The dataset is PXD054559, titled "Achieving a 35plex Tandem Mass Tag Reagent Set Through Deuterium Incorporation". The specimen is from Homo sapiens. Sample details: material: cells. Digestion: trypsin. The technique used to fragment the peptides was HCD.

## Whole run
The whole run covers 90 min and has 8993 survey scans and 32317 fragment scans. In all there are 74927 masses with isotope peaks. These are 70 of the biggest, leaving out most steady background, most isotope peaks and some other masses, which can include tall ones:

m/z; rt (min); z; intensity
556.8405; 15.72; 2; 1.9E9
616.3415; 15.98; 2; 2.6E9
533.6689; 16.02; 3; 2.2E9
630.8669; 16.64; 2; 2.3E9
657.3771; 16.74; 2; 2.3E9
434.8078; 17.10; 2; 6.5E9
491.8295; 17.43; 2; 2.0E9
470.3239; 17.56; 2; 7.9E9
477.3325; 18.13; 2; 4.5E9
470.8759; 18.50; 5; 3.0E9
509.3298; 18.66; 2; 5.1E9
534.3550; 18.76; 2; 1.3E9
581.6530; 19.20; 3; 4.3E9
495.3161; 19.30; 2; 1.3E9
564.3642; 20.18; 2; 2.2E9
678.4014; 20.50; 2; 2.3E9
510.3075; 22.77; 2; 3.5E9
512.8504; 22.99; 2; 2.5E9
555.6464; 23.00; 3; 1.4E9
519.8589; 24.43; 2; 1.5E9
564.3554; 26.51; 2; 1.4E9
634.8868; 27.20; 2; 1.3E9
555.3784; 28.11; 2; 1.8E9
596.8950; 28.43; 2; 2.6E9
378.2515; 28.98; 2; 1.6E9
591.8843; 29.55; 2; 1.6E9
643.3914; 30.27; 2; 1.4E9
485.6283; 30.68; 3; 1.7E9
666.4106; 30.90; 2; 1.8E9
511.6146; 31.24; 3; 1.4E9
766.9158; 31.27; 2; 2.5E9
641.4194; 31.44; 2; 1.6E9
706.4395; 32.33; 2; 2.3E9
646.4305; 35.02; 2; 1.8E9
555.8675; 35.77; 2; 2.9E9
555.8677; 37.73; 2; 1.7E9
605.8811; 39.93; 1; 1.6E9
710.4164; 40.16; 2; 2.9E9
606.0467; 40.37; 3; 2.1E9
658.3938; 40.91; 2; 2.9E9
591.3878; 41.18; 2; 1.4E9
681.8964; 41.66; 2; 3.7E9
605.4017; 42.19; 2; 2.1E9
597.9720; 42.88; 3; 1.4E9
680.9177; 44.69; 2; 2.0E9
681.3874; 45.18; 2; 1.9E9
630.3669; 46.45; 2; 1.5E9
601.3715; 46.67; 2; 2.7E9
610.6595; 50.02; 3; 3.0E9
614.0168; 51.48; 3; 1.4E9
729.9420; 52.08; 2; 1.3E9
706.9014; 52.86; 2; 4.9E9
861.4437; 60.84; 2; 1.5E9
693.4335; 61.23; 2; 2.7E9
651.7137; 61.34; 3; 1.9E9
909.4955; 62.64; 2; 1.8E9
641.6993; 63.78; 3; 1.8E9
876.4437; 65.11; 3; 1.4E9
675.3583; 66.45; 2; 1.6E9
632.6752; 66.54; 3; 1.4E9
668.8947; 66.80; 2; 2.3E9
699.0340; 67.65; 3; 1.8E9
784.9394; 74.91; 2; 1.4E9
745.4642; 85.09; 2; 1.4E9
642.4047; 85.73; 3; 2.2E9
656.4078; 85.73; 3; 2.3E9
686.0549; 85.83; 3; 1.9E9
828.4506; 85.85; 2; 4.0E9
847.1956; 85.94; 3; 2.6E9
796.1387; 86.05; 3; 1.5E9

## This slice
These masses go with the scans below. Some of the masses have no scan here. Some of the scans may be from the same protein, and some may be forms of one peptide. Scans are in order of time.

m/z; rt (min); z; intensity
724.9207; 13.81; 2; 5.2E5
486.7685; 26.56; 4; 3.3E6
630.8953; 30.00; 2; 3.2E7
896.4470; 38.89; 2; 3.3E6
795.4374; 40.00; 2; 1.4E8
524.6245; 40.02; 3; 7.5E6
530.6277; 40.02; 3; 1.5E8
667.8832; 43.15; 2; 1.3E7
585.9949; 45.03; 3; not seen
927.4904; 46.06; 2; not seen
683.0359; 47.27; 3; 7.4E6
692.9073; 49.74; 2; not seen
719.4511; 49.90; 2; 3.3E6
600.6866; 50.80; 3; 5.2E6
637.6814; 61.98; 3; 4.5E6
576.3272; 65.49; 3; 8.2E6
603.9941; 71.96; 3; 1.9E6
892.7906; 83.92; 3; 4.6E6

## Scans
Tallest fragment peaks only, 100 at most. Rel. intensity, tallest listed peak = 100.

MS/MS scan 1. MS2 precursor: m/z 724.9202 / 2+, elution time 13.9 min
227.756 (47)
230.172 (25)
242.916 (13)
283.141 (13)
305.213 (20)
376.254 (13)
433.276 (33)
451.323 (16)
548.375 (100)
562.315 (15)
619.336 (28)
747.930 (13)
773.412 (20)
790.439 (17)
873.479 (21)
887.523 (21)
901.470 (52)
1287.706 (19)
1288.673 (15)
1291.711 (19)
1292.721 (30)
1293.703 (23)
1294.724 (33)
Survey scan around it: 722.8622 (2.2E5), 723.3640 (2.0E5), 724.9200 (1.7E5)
Fragment matches: int(PGQ) = 283.14 | whole tag = 305.21 | b1 = 433.28 | y1 = 451.32 | y2 = 548.38 | b2 = 562.32 | b3 = 619.34 | b5 = 773.41 | a6 = 873.48 | y6 = 887.52 | b6 = 901.47
Likeliest peptide: (+304.21)-QEGPGQPK(+304.21)
Match probability: 99%
Other possibilities: none
Source protein: PRKR-interacting protein 1 (PRKRIP1, Q9H875)

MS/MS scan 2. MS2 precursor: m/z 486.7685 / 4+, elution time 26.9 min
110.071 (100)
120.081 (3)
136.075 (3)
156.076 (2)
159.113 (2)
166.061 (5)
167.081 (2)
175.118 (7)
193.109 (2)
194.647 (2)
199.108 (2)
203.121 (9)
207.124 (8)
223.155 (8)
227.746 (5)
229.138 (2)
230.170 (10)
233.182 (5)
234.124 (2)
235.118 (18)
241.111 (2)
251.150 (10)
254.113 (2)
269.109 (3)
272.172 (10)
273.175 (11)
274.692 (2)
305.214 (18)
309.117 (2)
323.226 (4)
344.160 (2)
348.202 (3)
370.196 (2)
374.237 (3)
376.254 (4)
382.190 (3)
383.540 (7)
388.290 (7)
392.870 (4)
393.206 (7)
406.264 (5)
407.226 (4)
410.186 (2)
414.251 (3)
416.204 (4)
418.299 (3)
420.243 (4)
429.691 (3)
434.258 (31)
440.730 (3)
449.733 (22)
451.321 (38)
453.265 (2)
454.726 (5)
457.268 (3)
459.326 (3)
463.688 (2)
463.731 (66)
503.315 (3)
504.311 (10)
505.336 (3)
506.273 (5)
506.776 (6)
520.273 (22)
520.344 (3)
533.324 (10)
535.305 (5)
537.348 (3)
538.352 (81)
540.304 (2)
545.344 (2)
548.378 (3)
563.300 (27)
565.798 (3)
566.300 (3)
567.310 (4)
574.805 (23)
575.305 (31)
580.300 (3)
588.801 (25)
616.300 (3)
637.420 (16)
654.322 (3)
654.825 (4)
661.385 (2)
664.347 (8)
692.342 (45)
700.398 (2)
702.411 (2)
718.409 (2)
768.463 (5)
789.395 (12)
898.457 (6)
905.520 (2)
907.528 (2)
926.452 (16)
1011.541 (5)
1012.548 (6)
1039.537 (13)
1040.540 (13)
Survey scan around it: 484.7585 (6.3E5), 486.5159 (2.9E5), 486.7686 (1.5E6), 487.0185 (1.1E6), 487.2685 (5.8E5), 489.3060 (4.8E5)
Fragment matches: imm(H) = 110.07 | int(PH-CO) = 207.12 | int(HL-CO) = 223.16 | int(PH) = 235.12 | int(HM-CO) = 241.11 | int(HL) = 251.15 | int(HM) = 269.11 | whole tag = 305.21 | int(PHL) = 348.20 | int(LHM) = 382.19 | b7+++ = 392.87 | a1 = 406.26 | b1 = 434.26 | y1 = 451.32 | y5++ = 453.27 | b5-H2O++ = 454.73 | b5++ = 463.73 | b6++ = 520.27 | y2-H2O = 520.34 | a2 = 535.31 | y2 = 538.35 | b2 = 563.30 | b7++ = 588.80 | int(PHLHM) = 616.30 | y3 = 637.42 | b8++ = 654.32 | b8++ isotope = 654.83 | a3 = 664.35 | b3 = 692.34 | y4 = 768.46 | b4 = 789.40 | a5 = 898.46 | y5 = 905.52 | b5 = 926.45 | a6 = 1011.54 | a6 isotope = 1012.55 | b6 = 1039.54 | b6 isotope = 1040.54
Likeliest peptide: (+304.21)-EEEPHLHMVSK(+304.21)
Match probability: 99%
Other possibilities: none
Source protein: PAN2-PAN3 deadenylation complex catalytic subunit PAN2 (PAN2, Q504Q3)

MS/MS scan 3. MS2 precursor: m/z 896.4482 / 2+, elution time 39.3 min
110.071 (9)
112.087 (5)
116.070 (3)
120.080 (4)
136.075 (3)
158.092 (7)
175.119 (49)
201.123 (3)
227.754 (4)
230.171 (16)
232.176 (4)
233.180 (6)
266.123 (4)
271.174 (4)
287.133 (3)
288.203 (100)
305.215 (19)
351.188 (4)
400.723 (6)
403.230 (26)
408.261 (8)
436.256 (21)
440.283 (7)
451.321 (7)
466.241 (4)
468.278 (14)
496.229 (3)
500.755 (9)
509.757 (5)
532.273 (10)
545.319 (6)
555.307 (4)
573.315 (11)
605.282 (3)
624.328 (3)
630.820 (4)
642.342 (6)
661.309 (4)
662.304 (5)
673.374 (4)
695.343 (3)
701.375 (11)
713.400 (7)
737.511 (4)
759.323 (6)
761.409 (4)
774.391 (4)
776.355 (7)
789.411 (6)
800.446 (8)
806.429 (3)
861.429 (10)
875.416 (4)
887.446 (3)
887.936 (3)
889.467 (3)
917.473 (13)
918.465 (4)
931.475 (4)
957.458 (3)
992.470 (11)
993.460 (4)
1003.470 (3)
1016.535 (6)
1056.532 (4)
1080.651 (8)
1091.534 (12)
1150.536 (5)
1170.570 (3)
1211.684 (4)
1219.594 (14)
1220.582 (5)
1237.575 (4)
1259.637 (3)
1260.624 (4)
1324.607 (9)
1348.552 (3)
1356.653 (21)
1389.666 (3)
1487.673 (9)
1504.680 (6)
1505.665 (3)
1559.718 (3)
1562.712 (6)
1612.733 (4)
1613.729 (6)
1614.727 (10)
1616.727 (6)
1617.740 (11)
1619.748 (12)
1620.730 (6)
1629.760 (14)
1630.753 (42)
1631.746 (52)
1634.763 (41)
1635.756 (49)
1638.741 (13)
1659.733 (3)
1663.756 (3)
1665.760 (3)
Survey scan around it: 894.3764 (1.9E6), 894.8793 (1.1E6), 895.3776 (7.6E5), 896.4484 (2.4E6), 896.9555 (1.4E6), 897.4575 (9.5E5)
Fragment matches: imm(R-NH3) = 112.09 | imm(F) = 120.08 | imm(Y) = 136.08 | y1-NH3 = 158.09 | y1 = 175.12 | y2-NH3 = 271.17 | y2 = 288.20 | whole tag = 305.22 | y3 = 403.23 | a1 = 440.28 | b1 = 468.28 | b2 = 555.31 | y5 = 605.28 | b3-H2O = 624.33 | b3 = 642.34 | y6 = 662.30 | y7-NH3 = 759.32 | a4 = 761.41 | y7 = 776.36 | b4 = 789.41 | y8 = 875.42 | parent-H2O++ = 887.45 | parent-NH3++ = 887.94 | a5 = 889.47 | b5 = 917.47 | y9 = 1003.47 | b6 = 1016.54 | y10 = 1150.54 | b8-NH3 = 1170.57 | y11-H2O = 1219.59 | y11 = 1237.58 | y12 = 1324.61 | b10 = 1389.67 | b11-NH3 = 1487.67 | b11 = 1504.68 | b12 = 1617.74
Likeliest peptide: (+304.21)-YSSFQVNGSDDIR
Match probability: 99%
Other possibilities: none
Source protein: PAN2-PAN3 deadenylation complex catalytic subunit PAN2 (PAN2, Q504Q3)

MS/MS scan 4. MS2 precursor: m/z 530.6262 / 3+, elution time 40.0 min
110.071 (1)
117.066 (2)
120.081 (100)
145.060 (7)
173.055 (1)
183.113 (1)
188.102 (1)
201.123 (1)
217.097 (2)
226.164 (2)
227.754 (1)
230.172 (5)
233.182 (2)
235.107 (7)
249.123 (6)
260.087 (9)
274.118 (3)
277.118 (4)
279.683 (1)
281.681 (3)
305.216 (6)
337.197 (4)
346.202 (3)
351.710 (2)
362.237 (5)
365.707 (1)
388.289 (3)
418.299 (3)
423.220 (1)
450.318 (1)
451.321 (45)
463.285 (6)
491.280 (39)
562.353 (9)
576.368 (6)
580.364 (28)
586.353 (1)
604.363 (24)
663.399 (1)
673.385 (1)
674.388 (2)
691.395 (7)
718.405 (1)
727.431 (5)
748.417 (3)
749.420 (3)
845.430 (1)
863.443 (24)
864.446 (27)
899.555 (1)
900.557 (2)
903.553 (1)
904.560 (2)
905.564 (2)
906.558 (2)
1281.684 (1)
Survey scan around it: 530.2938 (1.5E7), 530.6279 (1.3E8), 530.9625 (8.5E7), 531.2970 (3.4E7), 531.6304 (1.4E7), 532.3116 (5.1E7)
Fragment matches: int(SG-CO) = 117.07 | imm(F) = 120.08 | int(SG) = 145.06 | int(GD) = 173.06 | int(LS-H2O) = 183.11 | int(LS) = 201.12 | y1++ = 226.16 | int(FE-CO) = 249.12 | int(SGD) = 260.09 | int(FE) = 277.12 | y2-H2O++ = 281.68 | whole tag = 305.22 | b1 = 362.24 | y1 = 451.32 | a2 = 463.29 | b2 = 491.28 | y2-H2O = 562.35 | a3 = 576.37 | y2 = 580.36 | b3-H2O = 586.35 | b3 = 604.36 | a4 = 663.40 | b4-H2O = 673.39 | b4 = 691.40 | y3 = 727.43 | b5 = 748.42 | b6-H2O = 845.43 | b6 = 863.44
Likeliest peptide: (+304.21)-GELSGDFEK(+304.21)
Match probability: 99%
Other possibilities: none
Source protein: Annexin A6 (ANXA6, P08133)

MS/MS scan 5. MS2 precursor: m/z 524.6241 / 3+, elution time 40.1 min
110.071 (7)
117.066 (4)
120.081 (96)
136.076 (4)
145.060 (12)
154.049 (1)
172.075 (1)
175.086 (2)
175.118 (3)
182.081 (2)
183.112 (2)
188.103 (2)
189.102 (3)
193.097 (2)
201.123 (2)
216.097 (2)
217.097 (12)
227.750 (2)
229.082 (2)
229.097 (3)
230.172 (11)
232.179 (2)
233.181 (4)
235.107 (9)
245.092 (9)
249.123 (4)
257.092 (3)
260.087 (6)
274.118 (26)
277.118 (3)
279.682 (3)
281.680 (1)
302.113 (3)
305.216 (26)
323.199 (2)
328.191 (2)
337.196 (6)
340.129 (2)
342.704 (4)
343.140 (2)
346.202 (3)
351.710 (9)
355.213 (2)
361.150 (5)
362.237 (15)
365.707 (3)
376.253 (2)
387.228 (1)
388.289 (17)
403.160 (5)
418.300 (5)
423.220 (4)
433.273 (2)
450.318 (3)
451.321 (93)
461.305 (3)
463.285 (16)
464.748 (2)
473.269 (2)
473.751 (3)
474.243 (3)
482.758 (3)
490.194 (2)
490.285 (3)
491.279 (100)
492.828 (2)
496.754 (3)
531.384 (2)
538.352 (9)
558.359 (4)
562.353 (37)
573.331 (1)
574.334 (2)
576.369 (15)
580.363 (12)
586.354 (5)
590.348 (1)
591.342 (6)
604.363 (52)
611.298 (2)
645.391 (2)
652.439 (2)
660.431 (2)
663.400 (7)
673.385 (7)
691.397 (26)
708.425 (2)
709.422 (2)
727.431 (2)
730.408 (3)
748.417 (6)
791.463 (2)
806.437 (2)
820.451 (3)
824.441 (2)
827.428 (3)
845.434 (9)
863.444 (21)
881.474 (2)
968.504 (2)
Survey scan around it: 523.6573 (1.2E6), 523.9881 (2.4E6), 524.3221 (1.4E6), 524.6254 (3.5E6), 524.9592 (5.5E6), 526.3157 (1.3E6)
Compared with scan 4, the neutral mass is about 18.01 Da lighter. Recurring here: that scan's b1, b2, b3, b4, b5, y1, y2 and y3. Shifted by that mass: that scan's b6 to 845.43.
Fragment matches: int(SG-CO) = 117.07 | imm(F) = 120.08 | int(SG) = 145.06 | int(LS-H2O) = 183.11 | int(LS) = 201.12 | int(D(-18.01)F-CO) = 217.10 | int(D(-18.01)F) = 245.09 | int(FE-CO) = 249.12 | int(FE) = 277.12 | y2-H2O++ = 281.68 | int(GD(-18.01)F) = 302.11 | whole tag = 305.22 | y3-H2O++ = 355.21 | b1 = 362.24 | y1 = 451.32 | a2 = 463.29 | b2-H2O = 473.27 | b2 = 491.28 | y2-H2O = 562.35 | a3 = 576.37 | y2 = 580.36 | b3-H2O = 586.35 | b3 = 604.36 | a4 = 663.40 | b4-H2O = 673.39 | b4 = 691.40 | y3-H2O = 709.42 | y3 = 727.43 | b5-H2O = 730.41 | b5 = 748.42 | y4-H2O = 806.44 | y4 = 824.44 | b6-H2O = 827.43 | b6 = 845.43 | y5 = 881.47 | y6 = 968.50
Likeliest peptide: (+304.21)-GELSGD(-18.01)FEK(+304.21)
Match probability: 85%
Other possibilities: none
Source protein: Annexin A6 (ANXA6, P08133)

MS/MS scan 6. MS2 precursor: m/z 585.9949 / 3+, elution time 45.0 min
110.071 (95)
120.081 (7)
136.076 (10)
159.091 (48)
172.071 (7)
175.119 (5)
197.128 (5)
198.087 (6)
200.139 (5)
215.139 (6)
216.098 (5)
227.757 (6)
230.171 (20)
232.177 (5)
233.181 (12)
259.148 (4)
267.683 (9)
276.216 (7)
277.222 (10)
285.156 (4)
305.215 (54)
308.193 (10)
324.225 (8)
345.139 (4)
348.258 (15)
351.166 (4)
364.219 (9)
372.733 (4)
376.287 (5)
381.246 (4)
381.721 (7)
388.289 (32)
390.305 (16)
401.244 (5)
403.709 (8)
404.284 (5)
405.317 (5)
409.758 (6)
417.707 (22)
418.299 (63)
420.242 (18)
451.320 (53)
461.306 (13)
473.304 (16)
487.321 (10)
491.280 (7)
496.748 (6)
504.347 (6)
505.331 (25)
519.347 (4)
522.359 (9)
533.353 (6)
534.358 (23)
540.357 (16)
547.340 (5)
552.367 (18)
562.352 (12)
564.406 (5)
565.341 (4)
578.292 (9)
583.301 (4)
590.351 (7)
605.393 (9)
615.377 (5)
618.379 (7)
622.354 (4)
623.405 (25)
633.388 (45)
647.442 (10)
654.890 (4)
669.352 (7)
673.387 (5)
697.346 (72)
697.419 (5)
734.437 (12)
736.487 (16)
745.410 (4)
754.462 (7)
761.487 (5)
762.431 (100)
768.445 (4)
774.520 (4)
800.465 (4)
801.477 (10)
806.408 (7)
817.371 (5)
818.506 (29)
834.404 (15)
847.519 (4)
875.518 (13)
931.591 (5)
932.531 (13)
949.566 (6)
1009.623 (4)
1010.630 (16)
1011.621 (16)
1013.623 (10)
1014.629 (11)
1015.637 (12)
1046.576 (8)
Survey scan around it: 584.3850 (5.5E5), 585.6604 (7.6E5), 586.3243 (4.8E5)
Fragment matches: imm(H) = 110.07 | imm(Y) = 136.08 | imm(W) = 159.09 | y2-H2O++ = 267.68 | whole tag = 305.22 | b4++ = 417.71 | b1 = 420.24 | y1 = 451.32 | y2-H2O = 534.36 | y2 = 552.37 | b2 = 583.30 | y3-H2O = 605.39 | y3 = 623.41 | a3 = 669.35 | b3 = 697.35 | y4 = 736.49 | a4 = 806.41 | b4-NH3 = 817.37 | b4 = 834.40
Likeliest peptide: (+304.21)-DYNHWLATK(+304.21)
Match probability: 99%
Other possibilities: none
Source protein: Carbamoyl-phosphate synthase [ammonia], mitochondrial (CPS1, P31327)

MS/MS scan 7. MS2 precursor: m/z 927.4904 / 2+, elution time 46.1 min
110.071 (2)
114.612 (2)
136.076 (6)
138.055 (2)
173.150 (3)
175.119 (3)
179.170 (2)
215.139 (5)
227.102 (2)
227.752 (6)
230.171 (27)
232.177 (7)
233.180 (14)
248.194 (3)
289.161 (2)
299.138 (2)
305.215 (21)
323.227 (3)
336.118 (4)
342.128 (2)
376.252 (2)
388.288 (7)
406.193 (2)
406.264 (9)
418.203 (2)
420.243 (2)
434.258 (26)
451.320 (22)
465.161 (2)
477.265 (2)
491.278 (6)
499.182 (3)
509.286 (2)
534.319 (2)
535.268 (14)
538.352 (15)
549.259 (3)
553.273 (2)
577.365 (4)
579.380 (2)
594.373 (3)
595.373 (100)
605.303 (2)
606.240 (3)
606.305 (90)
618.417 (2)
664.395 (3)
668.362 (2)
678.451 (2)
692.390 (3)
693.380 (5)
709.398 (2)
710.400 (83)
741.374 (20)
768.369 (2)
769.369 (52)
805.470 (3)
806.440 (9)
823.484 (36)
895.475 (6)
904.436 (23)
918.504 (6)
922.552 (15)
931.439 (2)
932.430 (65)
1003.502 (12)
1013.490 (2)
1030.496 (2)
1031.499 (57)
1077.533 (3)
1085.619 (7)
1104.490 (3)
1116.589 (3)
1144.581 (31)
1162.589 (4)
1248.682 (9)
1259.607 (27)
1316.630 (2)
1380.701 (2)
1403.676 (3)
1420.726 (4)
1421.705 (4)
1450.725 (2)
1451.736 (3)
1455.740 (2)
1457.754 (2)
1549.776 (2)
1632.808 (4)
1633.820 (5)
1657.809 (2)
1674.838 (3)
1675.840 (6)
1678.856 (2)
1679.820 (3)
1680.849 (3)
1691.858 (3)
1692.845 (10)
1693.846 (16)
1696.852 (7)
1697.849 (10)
Fragment matches: imm(Y) = 136.08 | whole tag = 305.22 | int(GDY) = 336.12 | a1 = 406.26 | b1 = 434.26 | y1 = 451.32 | b2 = 491.28 | int(GDYY) = 499.18 | y2 = 538.35 | y3-H2O = 577.37 | y3 = 595.37 | b3 = 606.31 | y4-H2O = 692.39 | y4-NH3 = 693.38 | y4 = 710.40 | a4 = 741.37 | b4 = 769.37 | y5-H2O = 805.47 | y5 = 823.48 | a5 = 904.44 | y6 = 922.55 | b5 = 932.43 | a6 = 1003.50 | b6-H2O = 1013.49 | b6 = 1031.50 | y7 = 1085.62 | a7 = 1116.59 | b7 = 1144.58 | y8 = 1248.68 | b8 = 1259.61 | b9 = 1316.63 | b10 = 1403.68 | y10 = 1420.73
Likeliest peptide: (+304.21)-EGDYYVLN(+0.98)GSK(+304.21)
Match probability: 99%
Other possibilities: none
Source protein: Short/branched chain specific acyl-CoA dehydrogenase, mitochondrial (ACADSB, P45954)

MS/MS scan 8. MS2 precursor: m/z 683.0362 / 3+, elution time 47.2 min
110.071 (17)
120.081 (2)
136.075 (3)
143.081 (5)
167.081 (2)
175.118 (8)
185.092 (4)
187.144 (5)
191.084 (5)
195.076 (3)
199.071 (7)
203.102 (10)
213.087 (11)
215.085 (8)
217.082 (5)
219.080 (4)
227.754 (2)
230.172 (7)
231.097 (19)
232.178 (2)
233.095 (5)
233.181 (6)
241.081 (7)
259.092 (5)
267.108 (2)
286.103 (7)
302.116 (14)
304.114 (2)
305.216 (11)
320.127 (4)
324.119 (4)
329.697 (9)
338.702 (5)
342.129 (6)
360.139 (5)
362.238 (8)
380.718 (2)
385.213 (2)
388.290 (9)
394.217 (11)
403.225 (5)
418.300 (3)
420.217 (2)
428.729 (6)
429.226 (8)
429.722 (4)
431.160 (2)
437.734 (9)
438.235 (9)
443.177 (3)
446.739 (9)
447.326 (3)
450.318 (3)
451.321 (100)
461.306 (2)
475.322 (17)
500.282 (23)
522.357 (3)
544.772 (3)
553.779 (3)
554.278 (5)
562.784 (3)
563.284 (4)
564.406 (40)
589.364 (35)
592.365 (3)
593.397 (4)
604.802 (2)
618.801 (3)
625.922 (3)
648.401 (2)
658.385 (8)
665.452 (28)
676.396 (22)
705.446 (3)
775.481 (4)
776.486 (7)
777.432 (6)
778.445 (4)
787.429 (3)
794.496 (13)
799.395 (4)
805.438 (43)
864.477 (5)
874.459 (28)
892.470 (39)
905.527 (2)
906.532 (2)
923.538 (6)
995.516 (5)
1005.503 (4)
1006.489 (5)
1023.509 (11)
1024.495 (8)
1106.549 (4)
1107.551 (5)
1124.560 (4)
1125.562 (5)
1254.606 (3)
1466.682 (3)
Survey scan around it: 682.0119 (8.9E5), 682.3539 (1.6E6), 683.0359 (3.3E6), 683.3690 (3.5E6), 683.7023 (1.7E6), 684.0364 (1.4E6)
Fragment matches: int(SM-CO) = 191.08 | int(SE-H2O) = 199.07 | int(TE-CO) = 203.10 | int(TE-H2O) = 213.09 | int(MT-H2O) = 215.09 | int(SE) = 217.08 | int(SM) = 219.08 | int(TE) = 231.10 | int(MT) = 233.10 | int(EE-H2O) = 241.08 | int(EE) = 259.09 | int(SES-H2O) = 286.10 | int(SMT-H2O) = 302.12 | int(SES) = 304.11 | whole tag = 305.22 | int(SMT) = 320.13 | int(TEE-H2O) = 342.13 | int(TEE) = 360.14 | b1 = 362.24 | a2 = 447.33 | y1 = 451.32 | b2 = 475.32 | y2 = 564.41 | b3 = 589.36 | a4 = 648.40 | b4-H2O = 658.39 | y3 = 665.45 | b4 = 676.40 | y4-H2O = 776.49 | b5-H2O = 787.43 | y4 = 794.50 | b5 = 805.44 | a6 = 864.48 | b6-H2O = 874.46 | b6 = 892.47 | y5-H2O = 905.53 | y5-H2O isotope = 906.53 | y5 = 923.54 | a7 = 995.52 | b7-H2O = 1005.50 | b7-NH3 = 1006.49 | b7 = 1023.51 | b8-H2O = 1106.55 | b8-H2O isotope = 1107.55 | b8 = 1124.56 | b8 isotope = 1125.56
Likeliest peptide: (+304.21)-GLNSESMTEETLK(+304.21)
Match probability: 99%
Other possibilities: none
Source protein: Carbamoyl-phosphate synthase [ammonia], mitochondrial (CPS1, P31327)
Likely interfering peptide: (+304.21)-SSIIIK(+304.21)PSDPVER/3 at m/z 683.75, with y1 = 175.12 | y4 = 500.28 | b3 = 592.37 | b4 = 705.45 | y7 = 799.40

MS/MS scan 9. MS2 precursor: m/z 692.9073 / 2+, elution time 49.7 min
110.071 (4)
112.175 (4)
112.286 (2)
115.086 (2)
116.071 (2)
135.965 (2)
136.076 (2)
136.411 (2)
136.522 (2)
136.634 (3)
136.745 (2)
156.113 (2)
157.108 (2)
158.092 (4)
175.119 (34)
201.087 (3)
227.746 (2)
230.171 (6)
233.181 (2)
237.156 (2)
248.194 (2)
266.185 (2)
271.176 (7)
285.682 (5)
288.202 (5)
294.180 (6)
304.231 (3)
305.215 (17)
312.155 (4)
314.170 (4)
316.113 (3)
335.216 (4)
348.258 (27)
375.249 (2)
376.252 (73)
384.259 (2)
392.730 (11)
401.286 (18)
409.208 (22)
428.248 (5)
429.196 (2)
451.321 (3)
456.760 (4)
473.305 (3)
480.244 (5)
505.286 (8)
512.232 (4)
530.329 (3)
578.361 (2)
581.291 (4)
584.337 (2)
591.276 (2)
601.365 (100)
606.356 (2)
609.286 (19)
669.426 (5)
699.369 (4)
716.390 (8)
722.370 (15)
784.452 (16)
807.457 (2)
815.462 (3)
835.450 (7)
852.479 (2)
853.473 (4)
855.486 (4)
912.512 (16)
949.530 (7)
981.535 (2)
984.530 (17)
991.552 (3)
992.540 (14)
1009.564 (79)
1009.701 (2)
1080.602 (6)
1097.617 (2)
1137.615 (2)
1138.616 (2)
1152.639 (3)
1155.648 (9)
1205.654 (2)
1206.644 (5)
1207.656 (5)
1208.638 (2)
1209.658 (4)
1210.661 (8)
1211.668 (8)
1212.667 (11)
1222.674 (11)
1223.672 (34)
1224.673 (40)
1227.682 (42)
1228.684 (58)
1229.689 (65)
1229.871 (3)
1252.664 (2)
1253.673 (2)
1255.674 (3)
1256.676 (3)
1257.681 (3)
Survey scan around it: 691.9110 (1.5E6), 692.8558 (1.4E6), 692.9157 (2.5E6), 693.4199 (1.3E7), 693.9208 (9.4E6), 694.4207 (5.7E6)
Fragment matches: y1-H2O = 157.11 | y1-NH3 = 158.09 | y1 = 175.12 | int(AE) = 201.09 | y2-NH3 = 271.18 | y2 = 288.20 | int(PPV) = 294.18 | whole tag = 305.22 | int(PVD) = 312.16 | int(AEI) = 314.17 | int(DAE) = 316.11 | a1 = 348.26 | b1 = 376.25 | y3-NH3 = 384.26 | y3 = 401.29 | int(PPVD) = 409.21 | int(DAEI) = 429.20 | y8++ = 456.76 | b2 = 473.31 | int(PPVDA) = 480.24 | y9++ = 505.29 | int(PVDAE) = 512.23 | y4 = 530.33 | y5-NH3 = 584.34 | y5 = 601.37 | int(PPVDAE) = 609.29 | b4 = 669.43 | y6-NH3 = 699.37 | y6 = 716.39 | b5 = 784.45 | y7 = 815.46 | b6 = 855.49 | y8 = 912.51 | b7 = 984.53 | y9-H2O = 991.55 | y9-NH3 = 992.54 | y9 = 1009.56 | b8 = 1097.62
Likeliest peptide: (+304.21)-APPVDAEILR
Match probability: 99%
Other possibilities: none
Source protein: PAN2-PAN3 deadenylation complex catalytic subunit PAN2 (PAN2, Q504Q3)

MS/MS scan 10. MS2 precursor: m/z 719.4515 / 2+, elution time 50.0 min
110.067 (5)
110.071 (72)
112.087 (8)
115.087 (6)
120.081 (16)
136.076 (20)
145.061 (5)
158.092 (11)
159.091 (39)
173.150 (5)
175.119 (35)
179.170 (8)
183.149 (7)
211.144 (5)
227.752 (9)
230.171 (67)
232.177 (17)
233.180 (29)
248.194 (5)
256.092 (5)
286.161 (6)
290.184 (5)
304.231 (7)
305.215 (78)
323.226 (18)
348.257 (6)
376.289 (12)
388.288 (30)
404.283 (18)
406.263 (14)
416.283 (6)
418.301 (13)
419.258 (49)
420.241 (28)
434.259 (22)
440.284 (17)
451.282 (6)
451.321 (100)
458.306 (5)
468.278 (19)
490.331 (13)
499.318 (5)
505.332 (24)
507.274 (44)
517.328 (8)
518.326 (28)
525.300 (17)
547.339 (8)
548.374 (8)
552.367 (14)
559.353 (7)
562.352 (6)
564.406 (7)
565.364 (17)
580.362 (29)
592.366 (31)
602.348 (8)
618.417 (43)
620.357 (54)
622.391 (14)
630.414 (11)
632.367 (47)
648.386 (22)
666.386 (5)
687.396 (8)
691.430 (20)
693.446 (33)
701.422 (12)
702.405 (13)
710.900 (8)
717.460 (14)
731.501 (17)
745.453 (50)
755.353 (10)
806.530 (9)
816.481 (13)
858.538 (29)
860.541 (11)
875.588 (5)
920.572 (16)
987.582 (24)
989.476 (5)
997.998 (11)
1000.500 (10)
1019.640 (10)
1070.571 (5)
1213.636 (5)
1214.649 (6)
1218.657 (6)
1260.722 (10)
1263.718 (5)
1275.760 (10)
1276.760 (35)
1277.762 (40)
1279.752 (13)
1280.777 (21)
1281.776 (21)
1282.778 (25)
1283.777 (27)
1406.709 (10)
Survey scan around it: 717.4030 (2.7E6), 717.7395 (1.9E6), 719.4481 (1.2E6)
Fragment matches: whole tag = 305.22 | b1 = 419.26 | int(VNLL) = 440.28 | y1 = 451.32 | a2 = 490.33 | b2 = 518.33 | y2-H2O = 562.35 | y2 = 580.36 | b3 = 632.37 | y3 = 693.45 | a4 = 717.46 | b4 = 745.45 | y4 = 806.53 | b5 = 858.54 | y5 = 920.57 | b6 = 987.58 | y6 = 1019.64
Likeliest peptide: (+304.21)-NVNLLEK(+304.21)
Match probability: 99%
Other possibilities: none
Source protein: Transcription factor SPT20 homolog-like 1 (SUPT20HL1, Q3ZLR7) (or a close relative)

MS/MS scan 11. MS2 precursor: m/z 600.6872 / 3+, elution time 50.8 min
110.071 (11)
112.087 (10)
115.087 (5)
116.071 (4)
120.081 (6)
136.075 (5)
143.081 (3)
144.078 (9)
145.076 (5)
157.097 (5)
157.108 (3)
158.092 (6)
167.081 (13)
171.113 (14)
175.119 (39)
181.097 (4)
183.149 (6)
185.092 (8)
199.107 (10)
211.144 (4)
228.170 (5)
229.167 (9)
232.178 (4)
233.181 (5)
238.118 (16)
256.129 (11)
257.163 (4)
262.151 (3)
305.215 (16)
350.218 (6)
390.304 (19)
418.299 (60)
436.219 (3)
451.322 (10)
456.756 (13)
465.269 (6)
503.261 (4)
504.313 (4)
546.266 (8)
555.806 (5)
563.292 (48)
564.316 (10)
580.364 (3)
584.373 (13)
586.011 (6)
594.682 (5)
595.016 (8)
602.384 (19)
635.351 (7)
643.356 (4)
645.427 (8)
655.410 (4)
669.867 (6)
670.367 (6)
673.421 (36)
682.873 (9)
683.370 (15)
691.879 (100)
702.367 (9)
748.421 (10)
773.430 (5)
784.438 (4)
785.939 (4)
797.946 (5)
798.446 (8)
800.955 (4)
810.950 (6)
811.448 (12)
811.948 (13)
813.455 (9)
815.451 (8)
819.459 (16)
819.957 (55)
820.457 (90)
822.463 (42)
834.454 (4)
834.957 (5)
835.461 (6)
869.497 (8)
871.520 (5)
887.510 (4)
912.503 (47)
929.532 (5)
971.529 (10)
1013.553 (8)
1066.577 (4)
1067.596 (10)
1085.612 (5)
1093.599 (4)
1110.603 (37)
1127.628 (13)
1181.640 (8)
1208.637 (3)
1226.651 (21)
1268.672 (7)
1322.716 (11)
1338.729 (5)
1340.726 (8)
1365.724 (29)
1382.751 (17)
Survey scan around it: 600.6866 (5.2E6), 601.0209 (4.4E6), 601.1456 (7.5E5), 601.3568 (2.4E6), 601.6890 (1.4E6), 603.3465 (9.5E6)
Fragment matches: imm(R-NH3) = 112.09 | imm(F) = 120.08 | int(PS-CO) = 157.10 | y1-H2O = 157.11 | y1-NH3 = 158.09 | int(PS-H2O) = 167.08 | int(PT-CO) = 171.11 | y1 = 175.12 | int(PT-H2O) = 181.10 | int(PL-CO) = 183.15 | int(PS) = 185.09 | int(PT) = 199.11 | int(PL) = 211.14 | int(PSA-H2O) = 238.12 | int(PSA) = 256.13 | y2 = 262.15 | whole tag = 305.22 | a1 = 390.30 | b1 = 418.30 | y8-NH3++ = 456.76 | y8++ = 465.27 | y5-NH3 = 546.27 | y10-NH3++ = 555.81 | y5 = 563.29 | y10++ = 564.32 | b3-H2O = 584.37 | parent-H2O+++ = 594.68 | parent-NH3+++ = 595.02 | b3 = 602.38 | y12++ = 643.36 | a4 = 645.43 | b4-H2O = 655.41 | b4 = 673.42 | y13-H2O++ = 682.87 | y13-NH3++ = 683.37 | y13++ = 691.88 | y6-NH3 = 702.37 | y7-NH3 = 815.45 | b6 = 871.52 | y8-NH3 = 912.50 | y8 = 929.53 | y9-NH3 = 1013.55 | y10-NH3 = 1110.60 | y10 = 1127.63 | y11-NH3 = 1181.64 | y12-NH3 = 1268.67 | y13-NH3 = 1365.72 | y13 = 1382.75
Likeliest peptide: (+304.21)-LPSAPTPLRPGFSR
Match probability: 99%
Other possibilities: none
Source protein: Caskin-2 (CASKIN2, Q8WXE0)

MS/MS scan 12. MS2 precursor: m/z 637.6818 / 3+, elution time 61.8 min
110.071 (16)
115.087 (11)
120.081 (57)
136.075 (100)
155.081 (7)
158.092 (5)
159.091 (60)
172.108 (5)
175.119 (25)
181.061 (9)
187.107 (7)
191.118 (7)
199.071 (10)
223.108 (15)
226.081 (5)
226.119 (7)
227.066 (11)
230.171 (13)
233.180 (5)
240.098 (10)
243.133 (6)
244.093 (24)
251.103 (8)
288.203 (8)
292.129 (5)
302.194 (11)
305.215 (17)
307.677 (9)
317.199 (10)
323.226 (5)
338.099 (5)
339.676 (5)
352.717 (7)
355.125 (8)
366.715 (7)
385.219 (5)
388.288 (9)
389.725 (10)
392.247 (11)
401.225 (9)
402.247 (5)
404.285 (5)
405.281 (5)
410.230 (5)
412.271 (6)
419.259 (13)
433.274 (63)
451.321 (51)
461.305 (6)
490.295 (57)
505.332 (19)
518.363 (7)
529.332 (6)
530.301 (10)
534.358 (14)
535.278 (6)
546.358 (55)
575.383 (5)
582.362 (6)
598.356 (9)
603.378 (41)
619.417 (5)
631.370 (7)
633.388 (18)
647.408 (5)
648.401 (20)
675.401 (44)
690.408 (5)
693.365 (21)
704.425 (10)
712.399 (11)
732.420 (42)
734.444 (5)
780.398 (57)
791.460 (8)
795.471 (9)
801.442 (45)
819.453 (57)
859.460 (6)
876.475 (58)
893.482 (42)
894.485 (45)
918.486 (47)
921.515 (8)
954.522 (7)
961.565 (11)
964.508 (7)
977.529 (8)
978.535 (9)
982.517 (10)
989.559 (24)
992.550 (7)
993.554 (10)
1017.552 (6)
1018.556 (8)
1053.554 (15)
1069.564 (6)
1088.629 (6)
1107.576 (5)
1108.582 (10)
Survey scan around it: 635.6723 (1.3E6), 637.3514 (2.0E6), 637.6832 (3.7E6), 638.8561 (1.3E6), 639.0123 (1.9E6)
Fragment matches: imm(Y) = 136.08 | y1-NH3 = 158.09 | y1 = 175.12 | y2 = 288.20 | whole tag = 305.22 | y3-NH3 = 385.22 | y3 = 402.25 | a1 = 405.28 | b1 = 433.27 | a2 = 518.36 | b2-NH3 = 529.33 | y4 = 530.30 | b2 = 546.36 | a3 = 647.41 | b3 = 675.40 | y5 = 693.37 | y6 = 780.40 | y7 = 893.48 | y7 isotope = 894.49 | b5 = 918.49 | a6 = 989.56 | y8 = 992.55 | y8 isotope = 993.55 | b6 = 1017.55 | b6 isotope = 1018.56 | y9 = 1107.58 | y9 isotope = 1108.58
Likeliest peptide: (+304.21)-QLEQDVLSYQNLR at M+1
Match probability: 99%
Other possibilities: none
Source protein: CDK5 regulatory subunit-associated protein 2 (CDK5RAP2, Q96SN8)

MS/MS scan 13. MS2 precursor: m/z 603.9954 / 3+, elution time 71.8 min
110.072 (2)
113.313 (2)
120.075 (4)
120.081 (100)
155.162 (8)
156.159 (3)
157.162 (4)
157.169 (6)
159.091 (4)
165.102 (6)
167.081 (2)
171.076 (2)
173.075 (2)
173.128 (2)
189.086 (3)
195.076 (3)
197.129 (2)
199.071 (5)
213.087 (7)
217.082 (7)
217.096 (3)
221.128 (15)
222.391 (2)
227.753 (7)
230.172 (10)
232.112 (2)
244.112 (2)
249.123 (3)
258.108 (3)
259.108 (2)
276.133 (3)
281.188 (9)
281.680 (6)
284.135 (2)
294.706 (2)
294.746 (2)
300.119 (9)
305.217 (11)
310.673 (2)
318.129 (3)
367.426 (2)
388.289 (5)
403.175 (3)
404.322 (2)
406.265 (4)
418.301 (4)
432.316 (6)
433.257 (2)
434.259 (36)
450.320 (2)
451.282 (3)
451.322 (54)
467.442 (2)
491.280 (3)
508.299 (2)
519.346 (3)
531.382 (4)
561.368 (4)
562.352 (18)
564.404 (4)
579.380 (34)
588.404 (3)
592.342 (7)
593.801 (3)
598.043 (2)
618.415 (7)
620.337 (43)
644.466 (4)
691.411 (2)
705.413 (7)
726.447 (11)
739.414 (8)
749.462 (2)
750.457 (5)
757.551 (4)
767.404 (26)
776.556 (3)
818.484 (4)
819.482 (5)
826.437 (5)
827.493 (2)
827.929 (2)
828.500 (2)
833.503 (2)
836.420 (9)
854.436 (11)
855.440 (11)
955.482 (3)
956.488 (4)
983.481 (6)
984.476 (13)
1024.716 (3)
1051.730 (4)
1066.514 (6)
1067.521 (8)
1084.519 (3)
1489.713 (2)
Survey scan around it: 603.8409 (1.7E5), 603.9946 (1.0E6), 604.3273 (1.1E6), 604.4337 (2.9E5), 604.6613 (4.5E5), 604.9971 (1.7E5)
Fragment matches: imm(F) = 120.08 | imm(W) = 159.09 | int(SE-CO) = 189.09 | int(SE-H2O) = 199.07 | int(SE) = 217.08 | int(TF-CO) = 221.13 | int(TF) = 249.12 | int(FQ) = 276.13 | y2-NH3++ = 281.68 | int(SET-H2O) = 300.12 | whole tag = 305.22 | int(SET) = 318.13 | a1 = 406.27 | b1 = 434.26 | y1 = 451.32 | y2-H2O = 561.37 | y2-NH3 = 562.35 | y2 = 579.38 | a2 = 592.34 | b2 = 620.34 | y3 = 726.45 | a3 = 739.41 | b3 = 767.40 | a4 = 826.44 | y4 = 827.49 | b4-H2O = 836.42 | b4 = 854.44 | b4 isotope = 855.44 | a5 = 955.48 | b5 = 983.48 | b6-H2O = 1066.51 | b6 = 1084.52
Likeliest peptide: (+304.21)-EWFSETFQK(+304.21)
Match probability: 99%
Other possibilities: none
Source protein: Apolipoprotein C-I (APOC1, P02654)

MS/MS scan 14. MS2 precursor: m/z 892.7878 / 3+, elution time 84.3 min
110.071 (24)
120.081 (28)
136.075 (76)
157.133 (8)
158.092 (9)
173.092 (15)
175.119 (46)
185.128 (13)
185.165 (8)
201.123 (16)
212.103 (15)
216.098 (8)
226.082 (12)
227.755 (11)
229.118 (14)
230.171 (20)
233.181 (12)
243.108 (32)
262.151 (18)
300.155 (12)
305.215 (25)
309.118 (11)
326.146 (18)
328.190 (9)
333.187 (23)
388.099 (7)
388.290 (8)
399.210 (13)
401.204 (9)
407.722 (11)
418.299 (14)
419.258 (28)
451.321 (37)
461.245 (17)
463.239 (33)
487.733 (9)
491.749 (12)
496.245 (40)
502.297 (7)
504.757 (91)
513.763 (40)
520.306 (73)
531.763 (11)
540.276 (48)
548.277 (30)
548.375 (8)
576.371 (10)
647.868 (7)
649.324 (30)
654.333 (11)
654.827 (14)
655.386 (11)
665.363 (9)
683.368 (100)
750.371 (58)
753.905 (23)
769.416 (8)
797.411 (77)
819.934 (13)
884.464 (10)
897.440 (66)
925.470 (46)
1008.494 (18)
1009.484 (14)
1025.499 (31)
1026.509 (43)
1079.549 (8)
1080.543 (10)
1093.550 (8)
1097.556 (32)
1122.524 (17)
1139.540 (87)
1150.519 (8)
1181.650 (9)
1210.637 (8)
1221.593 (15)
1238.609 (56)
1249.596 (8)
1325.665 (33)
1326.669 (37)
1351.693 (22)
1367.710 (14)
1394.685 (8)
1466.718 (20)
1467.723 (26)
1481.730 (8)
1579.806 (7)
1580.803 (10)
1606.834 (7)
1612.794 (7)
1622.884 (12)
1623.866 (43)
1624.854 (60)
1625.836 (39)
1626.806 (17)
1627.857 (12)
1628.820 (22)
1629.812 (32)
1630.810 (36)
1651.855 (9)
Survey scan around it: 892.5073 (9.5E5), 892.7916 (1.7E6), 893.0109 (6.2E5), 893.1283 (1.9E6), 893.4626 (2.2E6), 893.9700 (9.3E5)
Fragment matches: imm(F) = 120.08 | imm(Y) = 136.08 | int(AL-CO) = 157.13 | y1-NH3 = 158.09 | int(TA) = 173.09 | y1 = 175.12 | int(AL) = 185.13 | int(LD-CO) = 201.12 | int(SQ) = 216.10 | int(LD) = 229.12 | int(NQ) = 243.11 | y2 = 262.15 | int(ALD) = 300.16 | whole tag = 305.22 | y3 = 333.19 | int(TALD) = 401.20 | b1 = 419.26 | y4 = 461.25 | b2-H2O = 502.30 | b2 = 520.31 | y5 = 548.28 | y6 = 649.32 | b3-H2O = 665.36 | b3 = 683.37 | y7 = 750.37 | a4 = 769.42 | b4 = 797.41 | y8 = 897.44 | b5 = 925.47 | b6-NH3 = 1009.48 | y9 = 1025.50 | b6 = 1026.51 | b7-H2O = 1079.55 | b7 = 1097.56 | y10-NH3 = 1122.52 | y10 = 1139.54 | b8 = 1210.64 | y11-NH3 = 1221.59 | y11 = 1238.61 | b9 = 1325.67 | b9 isotope = 1326.67 | y12 = 1351.69 | y13 = 1466.72 | y13 isotope = 1467.72 | y14 = 1579.81 | y14 isotope = 1580.80 | a12 = 1623.87 | b12 = 1651.86
Likeliest peptide: (+304.21)-NTYNQTALDIVNQFTTSQASR
Match probability: 99%
Other possibilities: none
Source protein: Caskin-2 (CASKIN2, Q8WXE0)

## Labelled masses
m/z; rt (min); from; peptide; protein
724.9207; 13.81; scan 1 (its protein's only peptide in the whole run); (+304.21)-QEGPGQPK(+304.21); PRKRIP1 (rests on one peptide)
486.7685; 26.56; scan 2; (+304.21)-EEEPHLHMVSK(+304.21); PAN2
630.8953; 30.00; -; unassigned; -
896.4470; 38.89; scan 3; (+304.21)-YSSFQVNGSDDIR; PAN2
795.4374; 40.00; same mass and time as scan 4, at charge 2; (+304.21)-GELSGDFEK(+304.21); ANXA6
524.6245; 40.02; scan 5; (+304.21)-GELSGD(-18.01)FEK(+304.21); ANXA6
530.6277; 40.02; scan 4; (+304.21)-GELSGDFEK(+304.21); ANXA6
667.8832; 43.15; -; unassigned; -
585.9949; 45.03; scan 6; (+304.21)-DYNHWLATK(+304.21); CPS1
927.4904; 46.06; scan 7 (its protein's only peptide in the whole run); (+304.21)-EGDYYVLN(+0.98)GSK(+304.21); ACADSB (rests on one peptide)
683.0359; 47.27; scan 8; (+304.21)-GLNSESMTEETLK(+304.21); CPS1
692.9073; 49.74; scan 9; (+304.21)-APPVDAEILR; PAN2
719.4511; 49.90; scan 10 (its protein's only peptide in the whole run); (+304.21)-NVNLLEK(+304.21); SUPT20HL1 (or a close relative) (rests on one peptide)
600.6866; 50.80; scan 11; (+304.21)-LPSAPTPLRPGFSR; CASKIN2
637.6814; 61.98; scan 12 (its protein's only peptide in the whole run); (+304.21)-QLEQDVLSYQNLR at M+1; CDK5RAP2 (rests on one peptide)
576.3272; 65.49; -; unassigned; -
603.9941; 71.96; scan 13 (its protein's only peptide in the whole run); (+304.21)-EWFSETFQK(+304.21); APOC1 (rests on one peptide)
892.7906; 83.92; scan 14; (+304.21)-NTYNQTALDIVNQFTTSQASR; CASKIN2

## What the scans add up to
- Scans 2, 3 and 9: 3 peptides of PAN2-PAN3 deadenylation complex catalytic subunit PAN2 (PAN2, Q504Q3). These scans cover residues 108-120, 423-432 and 479-489 of its 1202 residues.
- Scans 6 and 8: 2 peptides of Carbamoyl-phosphate synthase [ammonia], mitochondrial (CPS1, P31327). These scans cover residues 139-147 and 893-905 of its 1500 residues.
- Scans 11 and 14: 2 peptides of Caskin-2 (CASKIN2, Q8WXE0). These scans cover residues 251-271 and 356-369 of its 1202 residues.